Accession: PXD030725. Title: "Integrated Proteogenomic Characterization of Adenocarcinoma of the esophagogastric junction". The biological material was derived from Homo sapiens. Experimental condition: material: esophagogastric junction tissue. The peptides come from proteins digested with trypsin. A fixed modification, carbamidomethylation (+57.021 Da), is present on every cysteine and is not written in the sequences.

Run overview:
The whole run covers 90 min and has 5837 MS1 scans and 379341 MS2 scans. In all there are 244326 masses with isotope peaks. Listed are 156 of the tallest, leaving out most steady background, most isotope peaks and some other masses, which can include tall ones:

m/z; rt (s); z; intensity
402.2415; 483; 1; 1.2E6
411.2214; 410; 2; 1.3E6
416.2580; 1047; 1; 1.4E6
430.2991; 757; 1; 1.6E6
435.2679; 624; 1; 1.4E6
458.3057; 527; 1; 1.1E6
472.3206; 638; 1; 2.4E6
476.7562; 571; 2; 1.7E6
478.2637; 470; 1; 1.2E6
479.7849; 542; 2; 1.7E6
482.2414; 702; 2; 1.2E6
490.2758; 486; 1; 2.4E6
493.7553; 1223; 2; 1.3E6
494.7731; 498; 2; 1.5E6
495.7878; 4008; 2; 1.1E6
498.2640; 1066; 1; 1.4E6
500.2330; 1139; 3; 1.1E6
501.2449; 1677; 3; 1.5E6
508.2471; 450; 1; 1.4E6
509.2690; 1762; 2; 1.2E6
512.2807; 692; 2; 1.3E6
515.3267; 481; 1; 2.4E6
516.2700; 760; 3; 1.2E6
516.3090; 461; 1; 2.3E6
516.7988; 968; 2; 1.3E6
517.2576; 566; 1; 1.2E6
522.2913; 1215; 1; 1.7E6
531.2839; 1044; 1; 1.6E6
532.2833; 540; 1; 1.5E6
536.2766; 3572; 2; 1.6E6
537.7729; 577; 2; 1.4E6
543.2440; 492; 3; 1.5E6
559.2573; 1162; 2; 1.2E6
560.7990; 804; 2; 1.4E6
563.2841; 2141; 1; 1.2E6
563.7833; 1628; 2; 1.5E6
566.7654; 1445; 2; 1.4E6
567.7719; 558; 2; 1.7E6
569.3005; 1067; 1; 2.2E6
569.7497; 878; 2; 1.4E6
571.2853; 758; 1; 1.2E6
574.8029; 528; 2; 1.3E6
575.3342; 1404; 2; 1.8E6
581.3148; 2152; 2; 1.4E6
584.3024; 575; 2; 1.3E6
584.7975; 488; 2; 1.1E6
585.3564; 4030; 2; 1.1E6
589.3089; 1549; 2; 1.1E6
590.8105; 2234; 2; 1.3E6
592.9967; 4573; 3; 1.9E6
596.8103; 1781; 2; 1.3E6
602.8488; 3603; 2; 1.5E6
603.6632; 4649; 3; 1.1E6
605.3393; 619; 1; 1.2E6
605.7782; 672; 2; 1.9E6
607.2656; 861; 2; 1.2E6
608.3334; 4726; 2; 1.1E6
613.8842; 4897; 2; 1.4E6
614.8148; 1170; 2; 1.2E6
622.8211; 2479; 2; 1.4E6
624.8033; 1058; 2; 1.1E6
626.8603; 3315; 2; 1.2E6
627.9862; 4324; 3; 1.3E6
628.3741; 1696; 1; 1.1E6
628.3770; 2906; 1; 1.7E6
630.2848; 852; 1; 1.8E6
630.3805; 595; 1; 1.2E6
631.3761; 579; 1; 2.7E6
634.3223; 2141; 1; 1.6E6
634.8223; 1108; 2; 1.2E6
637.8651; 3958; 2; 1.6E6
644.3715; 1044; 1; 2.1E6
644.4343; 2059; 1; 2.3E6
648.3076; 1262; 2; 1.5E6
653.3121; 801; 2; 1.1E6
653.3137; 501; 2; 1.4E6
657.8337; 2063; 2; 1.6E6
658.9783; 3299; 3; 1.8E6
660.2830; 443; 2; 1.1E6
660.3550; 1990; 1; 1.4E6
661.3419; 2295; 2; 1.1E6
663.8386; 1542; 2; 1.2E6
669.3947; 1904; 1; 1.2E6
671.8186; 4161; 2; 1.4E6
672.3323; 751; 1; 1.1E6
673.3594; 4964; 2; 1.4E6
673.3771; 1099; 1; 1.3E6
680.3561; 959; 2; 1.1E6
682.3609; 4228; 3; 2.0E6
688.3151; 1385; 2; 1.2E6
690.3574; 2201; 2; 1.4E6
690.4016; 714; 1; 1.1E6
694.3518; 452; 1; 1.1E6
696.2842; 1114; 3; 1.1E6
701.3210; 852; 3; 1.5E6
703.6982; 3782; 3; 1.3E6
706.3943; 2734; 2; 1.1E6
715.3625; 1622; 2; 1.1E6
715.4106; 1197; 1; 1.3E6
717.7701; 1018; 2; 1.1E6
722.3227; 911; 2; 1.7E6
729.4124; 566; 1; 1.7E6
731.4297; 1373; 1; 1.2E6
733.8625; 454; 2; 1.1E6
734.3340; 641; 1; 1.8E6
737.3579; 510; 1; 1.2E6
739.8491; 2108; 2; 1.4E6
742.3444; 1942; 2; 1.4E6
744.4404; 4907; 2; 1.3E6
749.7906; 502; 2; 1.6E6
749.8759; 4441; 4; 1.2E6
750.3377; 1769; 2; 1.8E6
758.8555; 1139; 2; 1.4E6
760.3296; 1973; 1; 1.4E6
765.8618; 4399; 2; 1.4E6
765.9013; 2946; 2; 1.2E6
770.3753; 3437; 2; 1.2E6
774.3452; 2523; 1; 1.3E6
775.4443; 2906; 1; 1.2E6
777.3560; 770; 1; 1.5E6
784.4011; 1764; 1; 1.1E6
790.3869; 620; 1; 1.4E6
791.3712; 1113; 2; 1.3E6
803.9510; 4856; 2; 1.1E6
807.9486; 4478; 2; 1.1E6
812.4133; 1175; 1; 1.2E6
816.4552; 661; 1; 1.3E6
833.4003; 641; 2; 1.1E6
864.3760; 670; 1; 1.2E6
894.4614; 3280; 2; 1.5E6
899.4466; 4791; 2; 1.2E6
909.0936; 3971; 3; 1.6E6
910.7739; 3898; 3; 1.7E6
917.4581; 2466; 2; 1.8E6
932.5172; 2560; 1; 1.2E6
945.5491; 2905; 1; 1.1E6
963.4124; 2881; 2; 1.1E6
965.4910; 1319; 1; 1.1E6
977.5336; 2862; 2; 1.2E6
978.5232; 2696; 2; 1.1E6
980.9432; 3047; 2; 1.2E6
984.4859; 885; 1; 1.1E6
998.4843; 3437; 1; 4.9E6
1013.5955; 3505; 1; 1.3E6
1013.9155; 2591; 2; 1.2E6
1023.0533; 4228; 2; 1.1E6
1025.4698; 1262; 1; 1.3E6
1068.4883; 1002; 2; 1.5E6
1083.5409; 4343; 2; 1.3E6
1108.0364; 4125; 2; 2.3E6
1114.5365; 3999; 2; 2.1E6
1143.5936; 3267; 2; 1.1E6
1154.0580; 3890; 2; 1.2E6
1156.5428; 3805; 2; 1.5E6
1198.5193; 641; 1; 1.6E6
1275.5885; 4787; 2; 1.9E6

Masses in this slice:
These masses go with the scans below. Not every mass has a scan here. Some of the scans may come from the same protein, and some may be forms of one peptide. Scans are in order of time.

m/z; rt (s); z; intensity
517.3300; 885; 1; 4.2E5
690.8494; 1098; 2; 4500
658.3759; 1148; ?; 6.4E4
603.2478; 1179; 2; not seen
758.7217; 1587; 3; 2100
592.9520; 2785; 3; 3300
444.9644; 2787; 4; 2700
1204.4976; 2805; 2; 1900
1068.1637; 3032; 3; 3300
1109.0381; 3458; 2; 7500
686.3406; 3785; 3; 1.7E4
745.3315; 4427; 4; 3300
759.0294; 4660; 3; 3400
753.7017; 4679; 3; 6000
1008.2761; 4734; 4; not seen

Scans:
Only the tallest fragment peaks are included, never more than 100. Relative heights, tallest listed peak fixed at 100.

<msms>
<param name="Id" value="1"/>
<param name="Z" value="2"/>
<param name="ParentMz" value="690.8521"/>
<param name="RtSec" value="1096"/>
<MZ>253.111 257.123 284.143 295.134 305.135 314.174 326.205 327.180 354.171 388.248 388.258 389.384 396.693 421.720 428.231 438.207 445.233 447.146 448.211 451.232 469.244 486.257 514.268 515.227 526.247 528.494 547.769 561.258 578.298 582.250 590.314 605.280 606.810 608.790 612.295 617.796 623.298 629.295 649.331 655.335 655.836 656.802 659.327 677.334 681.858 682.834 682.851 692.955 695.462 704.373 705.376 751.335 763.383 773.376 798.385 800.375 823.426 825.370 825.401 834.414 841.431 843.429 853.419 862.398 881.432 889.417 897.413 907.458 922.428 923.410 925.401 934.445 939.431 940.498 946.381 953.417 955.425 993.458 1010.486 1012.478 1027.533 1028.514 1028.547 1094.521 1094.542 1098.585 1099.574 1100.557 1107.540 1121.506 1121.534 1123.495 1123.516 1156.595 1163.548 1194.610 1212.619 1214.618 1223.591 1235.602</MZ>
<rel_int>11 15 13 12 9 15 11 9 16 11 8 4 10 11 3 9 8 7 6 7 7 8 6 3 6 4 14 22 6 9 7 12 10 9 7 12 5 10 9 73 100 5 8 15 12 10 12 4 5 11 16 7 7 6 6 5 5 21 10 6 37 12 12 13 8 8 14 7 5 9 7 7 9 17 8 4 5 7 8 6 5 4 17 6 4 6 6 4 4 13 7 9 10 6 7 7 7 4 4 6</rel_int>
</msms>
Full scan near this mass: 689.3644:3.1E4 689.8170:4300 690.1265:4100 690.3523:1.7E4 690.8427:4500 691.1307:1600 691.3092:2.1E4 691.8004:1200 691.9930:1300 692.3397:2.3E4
Call: APGGASVHNAMQLK
Match probability: 0.99
Source protein: ADP-ribosylhydrolase ARH1 (ADPRH, P54922)
Identified fragments:
388.258 → y3
704.373 → y6
841.431 → y7
940.498 → y8
1027.533 → y9
514.268 → y9++
578.298 → y11++
1212.619 → y12
606.810 → y12++
655.335 → y13++
354.171 → b5
677.334 → b8
993.458 → b11
1121.506 → b12
561.258 → b12++
617.796 → b13++
1194.610 → y12-H2O
659.327 → b8-H2O
773.376 → b9-H2O
608.790 → b13-H2O++
681.858 → prec-H2O++
438.207 → int. SVHN
655.836 → y13++ isotope

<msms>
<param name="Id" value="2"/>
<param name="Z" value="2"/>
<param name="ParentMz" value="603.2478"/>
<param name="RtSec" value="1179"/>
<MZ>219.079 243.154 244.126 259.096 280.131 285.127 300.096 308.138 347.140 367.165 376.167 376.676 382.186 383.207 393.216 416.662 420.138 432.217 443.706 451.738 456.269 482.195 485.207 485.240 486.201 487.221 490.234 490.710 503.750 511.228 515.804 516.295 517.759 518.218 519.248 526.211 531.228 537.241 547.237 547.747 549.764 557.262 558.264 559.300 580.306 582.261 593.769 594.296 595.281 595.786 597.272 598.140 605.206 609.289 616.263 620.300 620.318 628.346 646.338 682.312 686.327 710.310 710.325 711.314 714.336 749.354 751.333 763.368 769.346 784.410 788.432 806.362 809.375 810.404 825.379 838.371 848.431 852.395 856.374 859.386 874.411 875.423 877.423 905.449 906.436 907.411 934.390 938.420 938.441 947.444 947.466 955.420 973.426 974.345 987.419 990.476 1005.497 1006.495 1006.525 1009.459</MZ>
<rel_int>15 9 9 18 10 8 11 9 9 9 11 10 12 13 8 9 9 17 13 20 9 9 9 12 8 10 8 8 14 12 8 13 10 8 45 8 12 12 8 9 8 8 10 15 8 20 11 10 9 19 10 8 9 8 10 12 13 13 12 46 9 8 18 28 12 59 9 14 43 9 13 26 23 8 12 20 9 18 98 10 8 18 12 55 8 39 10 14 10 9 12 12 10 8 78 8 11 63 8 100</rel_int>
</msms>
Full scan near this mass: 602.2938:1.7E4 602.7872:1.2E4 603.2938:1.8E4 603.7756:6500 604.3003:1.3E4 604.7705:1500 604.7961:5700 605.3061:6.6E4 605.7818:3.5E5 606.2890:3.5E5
Call: SMMSSYSAADR
Match probability: 0.99
Source protein: Protein SON (SON, P18583)
Identified fragments:
432.217 → y4
519.248 → y5
682.312 → y6
769.346 → y7
856.374 → y8
987.419 → y9
219.079 → b2
751.333 → y7-H2O
376.167 → y7-H2O++
838.371 → y8-H2O
485.207 → y9-H2O++

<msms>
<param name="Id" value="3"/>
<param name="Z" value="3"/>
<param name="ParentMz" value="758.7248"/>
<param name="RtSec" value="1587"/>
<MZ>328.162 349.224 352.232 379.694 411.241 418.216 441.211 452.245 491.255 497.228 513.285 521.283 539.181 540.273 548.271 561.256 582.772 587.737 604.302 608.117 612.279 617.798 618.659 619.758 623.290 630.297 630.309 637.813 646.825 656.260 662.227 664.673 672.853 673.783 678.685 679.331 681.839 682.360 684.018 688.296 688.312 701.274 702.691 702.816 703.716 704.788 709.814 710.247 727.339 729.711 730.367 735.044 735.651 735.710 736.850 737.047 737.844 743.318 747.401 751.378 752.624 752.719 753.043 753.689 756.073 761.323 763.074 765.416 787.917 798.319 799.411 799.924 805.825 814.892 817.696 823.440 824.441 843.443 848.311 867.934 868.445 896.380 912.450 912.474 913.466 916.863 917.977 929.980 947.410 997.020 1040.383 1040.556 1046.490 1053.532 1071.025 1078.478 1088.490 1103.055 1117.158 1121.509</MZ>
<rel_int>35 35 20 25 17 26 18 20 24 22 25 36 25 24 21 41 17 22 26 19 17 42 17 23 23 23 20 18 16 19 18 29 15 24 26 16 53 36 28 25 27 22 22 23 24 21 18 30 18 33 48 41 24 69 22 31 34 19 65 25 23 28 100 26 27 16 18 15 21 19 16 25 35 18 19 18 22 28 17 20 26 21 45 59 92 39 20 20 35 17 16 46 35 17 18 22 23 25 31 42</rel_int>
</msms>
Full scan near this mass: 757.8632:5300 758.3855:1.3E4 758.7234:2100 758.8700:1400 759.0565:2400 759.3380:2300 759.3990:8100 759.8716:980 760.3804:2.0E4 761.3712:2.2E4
Relative to scan 1, the neutral mass is about 893.46 Da heavier. Shared peaks include scan 1's b12, b12++ and b13++. Moved by the same mass, divided by the ion's charge: scan 1's y12++ to 1053.532 (y20++ here).
Call: APGGASVHNAMQLKPGKPN(+0.98)GWR
Match probability: 0.95
Source protein: ADP-ribosylhydrolase ARH1 (ADPRH, P54922)
Identified fragments:
418.216 → y3
630.297 → y5
379.694 → y6++
912.474 → y8
1040.556 → y9
799.411 → y14++
867.934 → y15++
1053.532 → y20++
702.691 → y20+++
735.044 → y21+++
441.211 → b6
540.273 → b7
497.228 → b11++
1121.509 → b12
561.256 → b12++
617.798 → b13++
681.839 → b14++
730.367 → b15++
672.853 → b14-H2O++
752.719 → prec-H2O+++
753.043 → prec-NH3+++

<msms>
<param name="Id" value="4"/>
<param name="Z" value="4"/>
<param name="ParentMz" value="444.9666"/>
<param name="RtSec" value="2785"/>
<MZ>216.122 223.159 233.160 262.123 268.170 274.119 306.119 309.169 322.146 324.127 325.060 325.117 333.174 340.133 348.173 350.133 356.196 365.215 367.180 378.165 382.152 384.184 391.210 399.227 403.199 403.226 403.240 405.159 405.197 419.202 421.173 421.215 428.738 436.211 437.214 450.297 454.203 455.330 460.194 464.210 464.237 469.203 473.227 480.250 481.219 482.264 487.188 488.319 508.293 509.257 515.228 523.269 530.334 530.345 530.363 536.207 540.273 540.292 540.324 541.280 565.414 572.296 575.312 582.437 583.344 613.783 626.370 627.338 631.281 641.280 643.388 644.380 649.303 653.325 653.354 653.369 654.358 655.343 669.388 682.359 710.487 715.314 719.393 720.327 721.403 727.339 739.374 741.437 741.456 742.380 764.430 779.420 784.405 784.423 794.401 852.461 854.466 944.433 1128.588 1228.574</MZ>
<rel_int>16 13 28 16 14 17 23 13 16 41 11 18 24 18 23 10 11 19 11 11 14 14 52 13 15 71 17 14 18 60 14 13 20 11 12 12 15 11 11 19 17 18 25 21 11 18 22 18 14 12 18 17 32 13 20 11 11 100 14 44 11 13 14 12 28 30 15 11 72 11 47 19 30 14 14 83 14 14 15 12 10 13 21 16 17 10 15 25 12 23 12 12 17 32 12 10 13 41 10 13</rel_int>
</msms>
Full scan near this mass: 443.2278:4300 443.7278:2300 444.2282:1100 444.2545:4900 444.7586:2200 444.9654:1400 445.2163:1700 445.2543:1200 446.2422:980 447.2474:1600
Call: EGHLPDAICMIHVER
Match probability: 0.99
Source protein: Y+L amino acid transporter 1 (SLC7A7, Q9UM01)
Identified fragments:
403.226 → y3
540.292 → y4
653.369 → y5
784.405 → y6
944.433 → y7
324.127 → b3
437.214 → b4
649.303 → b6
720.327 → b7
523.269 → y4-NH3
464.210 → y7-NH3++
613.783 → y10-NH3++
306.119 → b3-H2O
419.202 → b4-H2O
631.281 → b6-H2O
405.159 → int. ICM

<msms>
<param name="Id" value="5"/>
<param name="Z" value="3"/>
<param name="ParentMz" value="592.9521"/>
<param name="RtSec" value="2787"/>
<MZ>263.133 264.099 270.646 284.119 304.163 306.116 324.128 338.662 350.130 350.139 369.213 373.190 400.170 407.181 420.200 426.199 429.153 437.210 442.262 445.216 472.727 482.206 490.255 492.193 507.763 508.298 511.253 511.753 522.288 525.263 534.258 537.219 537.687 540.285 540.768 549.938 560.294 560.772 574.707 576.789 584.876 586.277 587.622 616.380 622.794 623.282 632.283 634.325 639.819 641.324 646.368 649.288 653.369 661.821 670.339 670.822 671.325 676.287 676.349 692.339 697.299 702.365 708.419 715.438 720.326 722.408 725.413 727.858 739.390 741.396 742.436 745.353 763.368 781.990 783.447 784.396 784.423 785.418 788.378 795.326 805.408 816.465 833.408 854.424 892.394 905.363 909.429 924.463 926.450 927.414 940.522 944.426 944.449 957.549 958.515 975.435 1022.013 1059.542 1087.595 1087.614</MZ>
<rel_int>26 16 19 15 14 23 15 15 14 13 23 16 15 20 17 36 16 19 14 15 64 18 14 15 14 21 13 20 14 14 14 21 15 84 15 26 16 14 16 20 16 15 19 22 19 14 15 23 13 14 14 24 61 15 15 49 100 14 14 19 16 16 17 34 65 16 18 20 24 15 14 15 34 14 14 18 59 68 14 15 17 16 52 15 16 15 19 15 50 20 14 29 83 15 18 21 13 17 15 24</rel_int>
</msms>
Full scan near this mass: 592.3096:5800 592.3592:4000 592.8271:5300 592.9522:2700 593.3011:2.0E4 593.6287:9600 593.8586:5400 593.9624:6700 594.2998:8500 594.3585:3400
Same neutral mass as scan 4, in a different charge state and at about the same time. The peaks in common include scan 4's b3, b4, b6, b7, y4, y5 and y7.
Call: EGHLPDAICMIHVER
Match probability: 0.99
Source protein: Y+L amino acid transporter 1 (SLC7A7, Q9UM01)
Identified fragments:
304.163 → y2
540.285 → y4
270.646 → y4++
653.369 → y5
944.426 → y7
472.727 → y7++
670.822 → y11++
549.938 → y14+++
324.128 → b3
437.210 → b4
534.258 → b5
649.288 → b6
720.326 → b7
833.408 → b8
927.414 → y7-NH3
661.821 → y11-H2O++
306.116 → b3-H2O
975.435 → b9-H2O

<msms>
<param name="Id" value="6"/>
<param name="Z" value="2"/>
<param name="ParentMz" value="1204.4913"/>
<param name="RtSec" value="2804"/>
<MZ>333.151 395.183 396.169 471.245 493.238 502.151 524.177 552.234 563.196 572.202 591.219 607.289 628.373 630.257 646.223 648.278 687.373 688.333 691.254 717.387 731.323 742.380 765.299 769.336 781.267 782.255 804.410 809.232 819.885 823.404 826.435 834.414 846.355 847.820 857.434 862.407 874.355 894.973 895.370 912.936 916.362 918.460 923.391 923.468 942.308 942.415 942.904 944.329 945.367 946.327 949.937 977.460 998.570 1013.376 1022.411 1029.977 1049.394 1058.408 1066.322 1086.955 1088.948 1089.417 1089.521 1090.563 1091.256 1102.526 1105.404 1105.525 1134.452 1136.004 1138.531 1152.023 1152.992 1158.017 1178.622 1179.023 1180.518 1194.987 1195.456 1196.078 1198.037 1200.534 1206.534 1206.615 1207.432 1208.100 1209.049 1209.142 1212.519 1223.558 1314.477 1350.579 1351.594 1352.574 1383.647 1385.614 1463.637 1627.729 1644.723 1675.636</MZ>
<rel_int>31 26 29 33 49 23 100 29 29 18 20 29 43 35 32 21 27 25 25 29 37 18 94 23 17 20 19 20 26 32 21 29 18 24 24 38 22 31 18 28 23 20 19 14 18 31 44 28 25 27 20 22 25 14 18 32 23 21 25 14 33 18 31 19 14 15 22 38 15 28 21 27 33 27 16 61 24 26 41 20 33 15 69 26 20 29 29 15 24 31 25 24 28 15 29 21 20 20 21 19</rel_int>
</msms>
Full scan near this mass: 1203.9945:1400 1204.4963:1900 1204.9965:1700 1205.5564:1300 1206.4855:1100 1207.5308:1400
Call: SMMSSYSAADRSM(+15.99)MSSYSAADR
Match probability: 0.35
Other possibilities: SMMSSYSAADRSMM(+15.99)SSYSAADR 0.25; anything else 0.40
Source protein: Protein SON (SON, P18583), if the peptide is right
Identified fragments (top candidate):
769.336 → y7
1134.452 → y10
942.904 → y17++
524.177 → b5
916.362 → b9
945.367 → b17++
1086.955 → y20-NH3++
1013.376 → b10-H2O
1195.456 → prec-H2O++

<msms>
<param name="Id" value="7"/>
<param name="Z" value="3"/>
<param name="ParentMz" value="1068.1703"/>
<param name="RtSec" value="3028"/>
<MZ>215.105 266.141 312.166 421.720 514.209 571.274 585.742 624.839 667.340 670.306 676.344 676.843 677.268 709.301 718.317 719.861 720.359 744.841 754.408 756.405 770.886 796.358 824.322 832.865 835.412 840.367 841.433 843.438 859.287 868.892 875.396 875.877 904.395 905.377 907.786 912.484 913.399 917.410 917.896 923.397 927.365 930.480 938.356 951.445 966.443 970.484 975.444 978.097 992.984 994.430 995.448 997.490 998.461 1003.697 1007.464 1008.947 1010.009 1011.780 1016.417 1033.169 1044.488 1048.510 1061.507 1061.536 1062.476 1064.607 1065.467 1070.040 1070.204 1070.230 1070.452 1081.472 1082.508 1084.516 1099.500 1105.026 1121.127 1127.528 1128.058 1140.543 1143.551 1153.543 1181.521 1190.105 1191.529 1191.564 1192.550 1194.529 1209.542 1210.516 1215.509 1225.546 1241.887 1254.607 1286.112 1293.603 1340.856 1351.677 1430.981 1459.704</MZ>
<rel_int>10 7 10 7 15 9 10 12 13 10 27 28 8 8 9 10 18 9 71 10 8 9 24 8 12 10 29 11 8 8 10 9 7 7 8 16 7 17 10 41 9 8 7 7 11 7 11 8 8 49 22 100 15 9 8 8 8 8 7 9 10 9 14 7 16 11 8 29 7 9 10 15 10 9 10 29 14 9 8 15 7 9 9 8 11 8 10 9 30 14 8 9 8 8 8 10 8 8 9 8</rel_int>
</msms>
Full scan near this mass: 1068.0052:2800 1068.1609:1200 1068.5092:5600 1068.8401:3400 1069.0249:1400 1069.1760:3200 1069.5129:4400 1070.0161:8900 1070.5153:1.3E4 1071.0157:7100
Call: VDSTEYEVASQPEVETSPLGDGASPGPEQVK
Match probability: 0.90
Source protein: Y+L amino acid transporter 1 (SLC7A7, Q9UM01)
Identified fragments:
754.408 → y7
841.433 → y8
912.484 → y9
1084.516 → y11
571.274 → y12++
1351.677 → y14
676.344 → y14++
719.861 → y15++
997.490 → y20++
1061.507 → y21++
1105.026 → y22++
1140.543 → y23++
1190.105 → y24++
1254.607 → y25++
215.105 → b2
824.322 → b7
923.397 → b8
994.430 → b9
1081.472 → b10
1209.542 → b11
667.340 → y14-H2O++
514.209 → b5-H2O
677.268 → b6-H2O
905.377 → b8-H2O
1191.529 → b11-H2O
966.443 → a9
1181.521 → a11
1062.476 → prec-NH3+++
676.843 → y14++ isotope

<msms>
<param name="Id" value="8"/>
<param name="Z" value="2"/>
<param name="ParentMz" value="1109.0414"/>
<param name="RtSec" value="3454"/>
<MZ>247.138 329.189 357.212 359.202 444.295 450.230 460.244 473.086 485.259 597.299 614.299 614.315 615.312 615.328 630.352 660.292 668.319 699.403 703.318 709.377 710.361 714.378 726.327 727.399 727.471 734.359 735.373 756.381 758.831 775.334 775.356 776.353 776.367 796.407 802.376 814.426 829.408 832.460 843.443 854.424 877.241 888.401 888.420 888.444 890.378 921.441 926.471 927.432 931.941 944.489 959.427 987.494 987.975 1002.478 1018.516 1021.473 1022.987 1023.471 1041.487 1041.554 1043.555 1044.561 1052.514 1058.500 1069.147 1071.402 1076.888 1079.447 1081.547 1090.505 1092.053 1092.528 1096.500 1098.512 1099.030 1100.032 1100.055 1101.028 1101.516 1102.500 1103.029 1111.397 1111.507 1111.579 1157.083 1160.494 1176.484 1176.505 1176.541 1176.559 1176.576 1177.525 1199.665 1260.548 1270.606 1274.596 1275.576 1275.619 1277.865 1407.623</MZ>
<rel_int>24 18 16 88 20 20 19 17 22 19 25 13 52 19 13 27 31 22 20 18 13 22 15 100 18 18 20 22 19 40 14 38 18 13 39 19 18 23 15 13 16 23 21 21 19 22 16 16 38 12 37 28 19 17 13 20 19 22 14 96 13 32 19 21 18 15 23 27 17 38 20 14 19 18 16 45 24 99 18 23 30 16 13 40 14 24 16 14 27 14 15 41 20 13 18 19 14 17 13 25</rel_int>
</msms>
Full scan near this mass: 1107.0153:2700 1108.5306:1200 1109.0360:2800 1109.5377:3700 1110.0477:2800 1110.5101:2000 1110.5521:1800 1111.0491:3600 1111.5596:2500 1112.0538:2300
Call: ATALQEISQVCQLCQQSPR
Match probability: 0.99
Source protein: MAU2 chromatid cohesion factor homolog (MAU2, Q9Y6X3)
Identified fragments:
359.202 → y3
615.328 → y5
775.356 → y6
888.444 → y7
1176.541 → y9
1275.576 → y10
802.376 → y13++
987.494 → y16++
1022.987 → y17++
357.212 → b4
614.315 → b6
727.399 → b7
814.426 → b8
1041.554 → b10
597.299 → b6-NH3
709.377 → b7-H2O
710.361 → b7-NH3
796.407 → b8-H2O
699.403 → a7
1100.032 → prec-H2O++

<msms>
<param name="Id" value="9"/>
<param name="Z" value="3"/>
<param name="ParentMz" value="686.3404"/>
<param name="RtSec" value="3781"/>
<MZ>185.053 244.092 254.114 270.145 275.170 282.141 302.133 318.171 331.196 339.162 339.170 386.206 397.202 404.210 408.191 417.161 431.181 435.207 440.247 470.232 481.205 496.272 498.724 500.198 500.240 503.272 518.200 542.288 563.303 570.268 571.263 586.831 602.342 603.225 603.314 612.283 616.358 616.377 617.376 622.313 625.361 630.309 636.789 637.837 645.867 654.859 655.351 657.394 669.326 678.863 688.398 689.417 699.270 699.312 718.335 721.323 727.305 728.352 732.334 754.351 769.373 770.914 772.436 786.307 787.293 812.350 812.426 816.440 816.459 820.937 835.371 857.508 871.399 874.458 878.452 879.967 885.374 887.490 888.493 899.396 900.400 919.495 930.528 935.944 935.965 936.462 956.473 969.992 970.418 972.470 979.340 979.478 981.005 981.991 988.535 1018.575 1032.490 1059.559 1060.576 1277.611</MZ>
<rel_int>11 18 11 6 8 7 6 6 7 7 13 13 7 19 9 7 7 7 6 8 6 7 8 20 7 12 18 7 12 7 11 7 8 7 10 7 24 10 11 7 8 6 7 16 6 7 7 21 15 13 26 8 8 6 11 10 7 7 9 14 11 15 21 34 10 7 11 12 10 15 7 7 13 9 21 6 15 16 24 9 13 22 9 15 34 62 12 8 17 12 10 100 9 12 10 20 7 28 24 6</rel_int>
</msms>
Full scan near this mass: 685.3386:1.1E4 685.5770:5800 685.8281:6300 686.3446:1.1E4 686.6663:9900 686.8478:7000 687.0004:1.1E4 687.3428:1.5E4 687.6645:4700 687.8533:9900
Call: VSDDTVMHLATAEALVEAGK
Match probability: 0.99
Source protein: ADP-ribosylhydrolase ARH1 (ADPRH, P54922)
Identified fragments:
275.170 → y3
404.210 → y4
616.358 → y6
816.440 → y8
887.490 → y9
988.535 → y10
1059.559 → y11
586.831 → y12++
655.351 → y13++
820.937 → y16++
878.452 → y17++
935.965 → y18++
979.478 → y19++
302.133 → b3
417.161 → b4
518.200 → b5
885.374 → b8
721.323 → b14++
386.206 → y4-H2O
812.426 → y16-NH3++
500.198 → b5-H2O
612.283 → b12-H2O++
936.462 → y18++ isotope

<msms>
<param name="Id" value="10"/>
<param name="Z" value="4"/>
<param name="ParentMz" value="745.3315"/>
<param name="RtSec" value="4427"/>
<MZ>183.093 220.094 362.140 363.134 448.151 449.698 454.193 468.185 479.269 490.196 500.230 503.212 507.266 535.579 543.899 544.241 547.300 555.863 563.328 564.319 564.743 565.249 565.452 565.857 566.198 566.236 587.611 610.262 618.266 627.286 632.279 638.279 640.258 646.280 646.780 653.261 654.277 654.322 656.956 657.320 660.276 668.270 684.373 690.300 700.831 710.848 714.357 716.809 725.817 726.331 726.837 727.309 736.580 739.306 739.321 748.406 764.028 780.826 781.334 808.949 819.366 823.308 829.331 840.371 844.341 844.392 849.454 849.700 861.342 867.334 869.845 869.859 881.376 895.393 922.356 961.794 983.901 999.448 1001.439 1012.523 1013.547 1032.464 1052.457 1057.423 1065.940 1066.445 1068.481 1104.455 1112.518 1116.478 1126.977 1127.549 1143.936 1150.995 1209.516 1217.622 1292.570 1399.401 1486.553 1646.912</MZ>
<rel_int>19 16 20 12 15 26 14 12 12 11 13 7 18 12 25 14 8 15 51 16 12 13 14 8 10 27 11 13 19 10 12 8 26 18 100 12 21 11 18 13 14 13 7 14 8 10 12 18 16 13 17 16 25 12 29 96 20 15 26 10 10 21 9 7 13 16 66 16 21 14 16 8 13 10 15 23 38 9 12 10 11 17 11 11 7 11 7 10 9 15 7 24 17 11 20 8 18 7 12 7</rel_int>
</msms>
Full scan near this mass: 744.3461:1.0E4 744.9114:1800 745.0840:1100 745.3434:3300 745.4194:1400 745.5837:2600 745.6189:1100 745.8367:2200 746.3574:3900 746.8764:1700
Call: RHCAEPFTEYWTCIDYTGQQLFR
Match probability: 0.99
Source protein: NADH dehydrogenase [ubiquinone] 1 alpha subcomplex subunit 8 (NDUFA8, P51970)
Identified fragments:
563.328 → y4
748.406 → y6
849.454 → y7
1012.523 → y8
1127.549 → y9
700.831 → y11++
844.392 → y13++
454.193 → b3
654.277 → b5
449.698 → b7++
999.448 → b8
500.230 → b8++
564.743 → b9++
646.280 → b10++
739.321 → b11++
869.859 → b13++
983.901 → b15++
1032.464 → y16-NH3++
881.376 → b7-NH3
780.826 → b12-H2O++
781.334 → b12-NH3++
861.342 → b13-NH3++
490.196 → int. TCID
638.279 → int. PFTEY
565.249 → b9++ isotope

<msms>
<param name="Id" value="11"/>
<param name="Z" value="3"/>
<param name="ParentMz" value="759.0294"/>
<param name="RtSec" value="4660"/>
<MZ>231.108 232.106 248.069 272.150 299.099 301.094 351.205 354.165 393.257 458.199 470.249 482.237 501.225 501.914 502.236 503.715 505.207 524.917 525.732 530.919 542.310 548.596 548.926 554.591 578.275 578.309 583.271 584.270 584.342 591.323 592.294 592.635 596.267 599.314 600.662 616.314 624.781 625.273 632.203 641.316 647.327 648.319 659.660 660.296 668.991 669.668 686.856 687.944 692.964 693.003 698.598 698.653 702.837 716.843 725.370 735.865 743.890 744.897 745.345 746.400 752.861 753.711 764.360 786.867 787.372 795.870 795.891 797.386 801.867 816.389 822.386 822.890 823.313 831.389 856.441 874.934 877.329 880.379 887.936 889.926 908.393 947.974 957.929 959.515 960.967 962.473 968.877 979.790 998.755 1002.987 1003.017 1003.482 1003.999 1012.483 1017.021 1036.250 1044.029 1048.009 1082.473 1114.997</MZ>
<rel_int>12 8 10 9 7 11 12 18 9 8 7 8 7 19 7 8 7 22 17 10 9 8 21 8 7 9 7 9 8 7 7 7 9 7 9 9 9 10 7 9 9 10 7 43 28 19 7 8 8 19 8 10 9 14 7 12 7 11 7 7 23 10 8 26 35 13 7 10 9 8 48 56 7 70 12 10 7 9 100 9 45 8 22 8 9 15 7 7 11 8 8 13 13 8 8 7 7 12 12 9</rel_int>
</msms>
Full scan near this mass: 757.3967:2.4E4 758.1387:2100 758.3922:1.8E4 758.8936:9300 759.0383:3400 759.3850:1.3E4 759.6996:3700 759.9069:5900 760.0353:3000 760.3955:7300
Call: M(+15.99)THHHPTGYLGALASALFTAY
Match probability: 0.80
Other possibilities: MTHHHP(+15.99)TGYLGALASALFTAY 0.05; anything else 0.15
Source protein: ADP-ribosylhydrolase ARH1 (ADPRH, P54922)
Identified fragments (top candidate):
354.165 → y3
501.225 → y4
458.199 → b8++
596.267 → b10++
624.781 → b11++
660.296 → b12++
716.843 → b13++
795.870 → b15++
831.389 → b16++
887.936 → b17++
786.867 → b15-H2O++
822.386 → b16-H2O++
1002.987 → b19-H2O++
787.372 → b15-H2O++ isotope
822.890 → b16-H2O++ isotope
1003.482 → b19-H2O++ isotope

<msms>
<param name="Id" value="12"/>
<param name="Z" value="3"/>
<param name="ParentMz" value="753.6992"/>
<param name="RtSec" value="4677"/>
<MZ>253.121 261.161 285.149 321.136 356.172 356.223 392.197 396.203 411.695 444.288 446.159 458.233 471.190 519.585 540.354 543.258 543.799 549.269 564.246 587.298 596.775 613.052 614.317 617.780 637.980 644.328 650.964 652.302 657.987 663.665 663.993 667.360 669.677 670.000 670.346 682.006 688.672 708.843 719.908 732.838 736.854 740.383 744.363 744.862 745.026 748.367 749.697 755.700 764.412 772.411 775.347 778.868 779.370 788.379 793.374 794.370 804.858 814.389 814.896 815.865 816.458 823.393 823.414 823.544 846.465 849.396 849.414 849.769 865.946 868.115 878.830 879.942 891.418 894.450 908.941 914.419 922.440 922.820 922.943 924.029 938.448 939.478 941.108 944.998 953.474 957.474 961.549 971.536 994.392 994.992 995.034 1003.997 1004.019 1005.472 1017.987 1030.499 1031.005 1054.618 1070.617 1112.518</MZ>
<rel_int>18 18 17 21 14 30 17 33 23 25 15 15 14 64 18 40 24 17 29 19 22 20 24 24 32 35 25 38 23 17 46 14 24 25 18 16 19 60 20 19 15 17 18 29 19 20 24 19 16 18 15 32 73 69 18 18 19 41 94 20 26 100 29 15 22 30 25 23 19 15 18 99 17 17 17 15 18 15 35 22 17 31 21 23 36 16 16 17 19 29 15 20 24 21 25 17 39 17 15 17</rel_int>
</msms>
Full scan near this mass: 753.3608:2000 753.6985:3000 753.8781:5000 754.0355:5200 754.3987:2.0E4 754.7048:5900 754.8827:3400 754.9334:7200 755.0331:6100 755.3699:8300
Call: MTHHHPTGYLGALASALFTAY
Match probability: 0.85
Other possibilities: anything else 0.15
Source protein: ADP-ribosylhydrolase ARH1 (ADPRH, P54922)
Identified fragments:
614.317 → y5
652.302 → b12++
708.843 → b13++
744.363 → b14++
823.393 → b16++
879.942 → b17++
953.474 → b18++
1003.997 → b19++
778.868 → b15-H2O++
814.389 → b16-H2O++
994.992 → b19-H2O++
744.862 → b14++ isotope

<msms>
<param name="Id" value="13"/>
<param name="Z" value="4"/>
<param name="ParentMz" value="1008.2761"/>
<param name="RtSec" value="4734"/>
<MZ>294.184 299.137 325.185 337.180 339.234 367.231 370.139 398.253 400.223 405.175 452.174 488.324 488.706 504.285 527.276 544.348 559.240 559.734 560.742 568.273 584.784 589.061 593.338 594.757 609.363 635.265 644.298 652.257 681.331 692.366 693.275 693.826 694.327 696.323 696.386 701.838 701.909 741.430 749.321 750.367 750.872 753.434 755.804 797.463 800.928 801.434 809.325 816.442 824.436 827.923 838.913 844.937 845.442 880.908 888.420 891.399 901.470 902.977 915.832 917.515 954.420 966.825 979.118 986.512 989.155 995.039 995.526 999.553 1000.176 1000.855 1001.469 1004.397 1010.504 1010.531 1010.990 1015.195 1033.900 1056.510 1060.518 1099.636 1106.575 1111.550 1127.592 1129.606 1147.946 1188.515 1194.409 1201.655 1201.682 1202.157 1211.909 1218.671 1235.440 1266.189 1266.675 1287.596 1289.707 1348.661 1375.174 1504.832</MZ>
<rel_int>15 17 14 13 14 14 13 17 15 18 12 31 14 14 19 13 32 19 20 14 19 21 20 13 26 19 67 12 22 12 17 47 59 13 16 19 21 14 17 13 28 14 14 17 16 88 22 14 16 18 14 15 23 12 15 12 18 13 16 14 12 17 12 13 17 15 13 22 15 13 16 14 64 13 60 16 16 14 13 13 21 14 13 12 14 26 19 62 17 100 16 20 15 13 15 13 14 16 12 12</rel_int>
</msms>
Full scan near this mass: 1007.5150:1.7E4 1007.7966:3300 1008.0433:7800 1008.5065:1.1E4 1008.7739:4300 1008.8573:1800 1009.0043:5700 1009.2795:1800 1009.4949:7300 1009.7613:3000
Call: AFGPSETNESPAVVLEPPVVSMEVSEPHILETLKPATK
Match probability: 0.60
Other possibilities: anything else 0.40
Source protein: Protein SON (SON, P18583), if the peptide is right
Identified fragments:
544.348 → y5
1201.655 → y22++
801.434 → y22+++
1266.189 → y23++
1147.946 → y32+++
1188.515 → b12
1287.596 → b13
1202.157 → y22++ isotope

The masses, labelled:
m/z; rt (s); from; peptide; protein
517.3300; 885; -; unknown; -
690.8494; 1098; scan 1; APGGASVHNAMQLK; ADPRH
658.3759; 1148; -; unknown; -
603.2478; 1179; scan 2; SMMSSYSAADR; SON
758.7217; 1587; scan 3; APGGASVHNAMQLKPGKPN(+0.98)GWR; ADPRH
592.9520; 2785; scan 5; EGHLPDAICMIHVER; SLC7A7
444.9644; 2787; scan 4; EGHLPDAICMIHVER; SLC7A7
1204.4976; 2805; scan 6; SMMSSYSAADRSM(+15.99)MSSYSAADR (only a guess); SON, if the peptide is right
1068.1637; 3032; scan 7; VDSTEYEVASQPEVETSPLGDGASPGPEQVK; SLC7A7
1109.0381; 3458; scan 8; ATALQEISQVCQLCQQSPR; MAU2
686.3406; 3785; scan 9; VSDDTVMHLATAEALVEAGK; ADPRH
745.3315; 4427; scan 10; RHCAEPFTEYWTCIDYTGQQLFR; NDUFA8
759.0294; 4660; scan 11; M(+15.99)THHHPTGYLGALASALFTAY (site uncertain); ADPRH
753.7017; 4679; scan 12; MTHHHPTGYLGALASALFTAY; ADPRH
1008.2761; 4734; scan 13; AFGPSETNESPAVVLEPPVVSMEVSEPHILETLKPATK (uncertain); SON, if the peptide is right

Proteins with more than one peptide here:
- Scans 1, 3, 9, 11 and 12: 4 peptides of ADP-ribosylhydrolase ARH1 (ADPRH, P54922). These scans cover residues 53-72, 98-119 and 161-181 of its 357 residues.
- Scans 4, 5 and 7: 2 peptides of Y+L amino acid transporter 1 (SLC7A7, Q9UM01). These scans cover residues 2-32 and 341-355 of its 511 residues.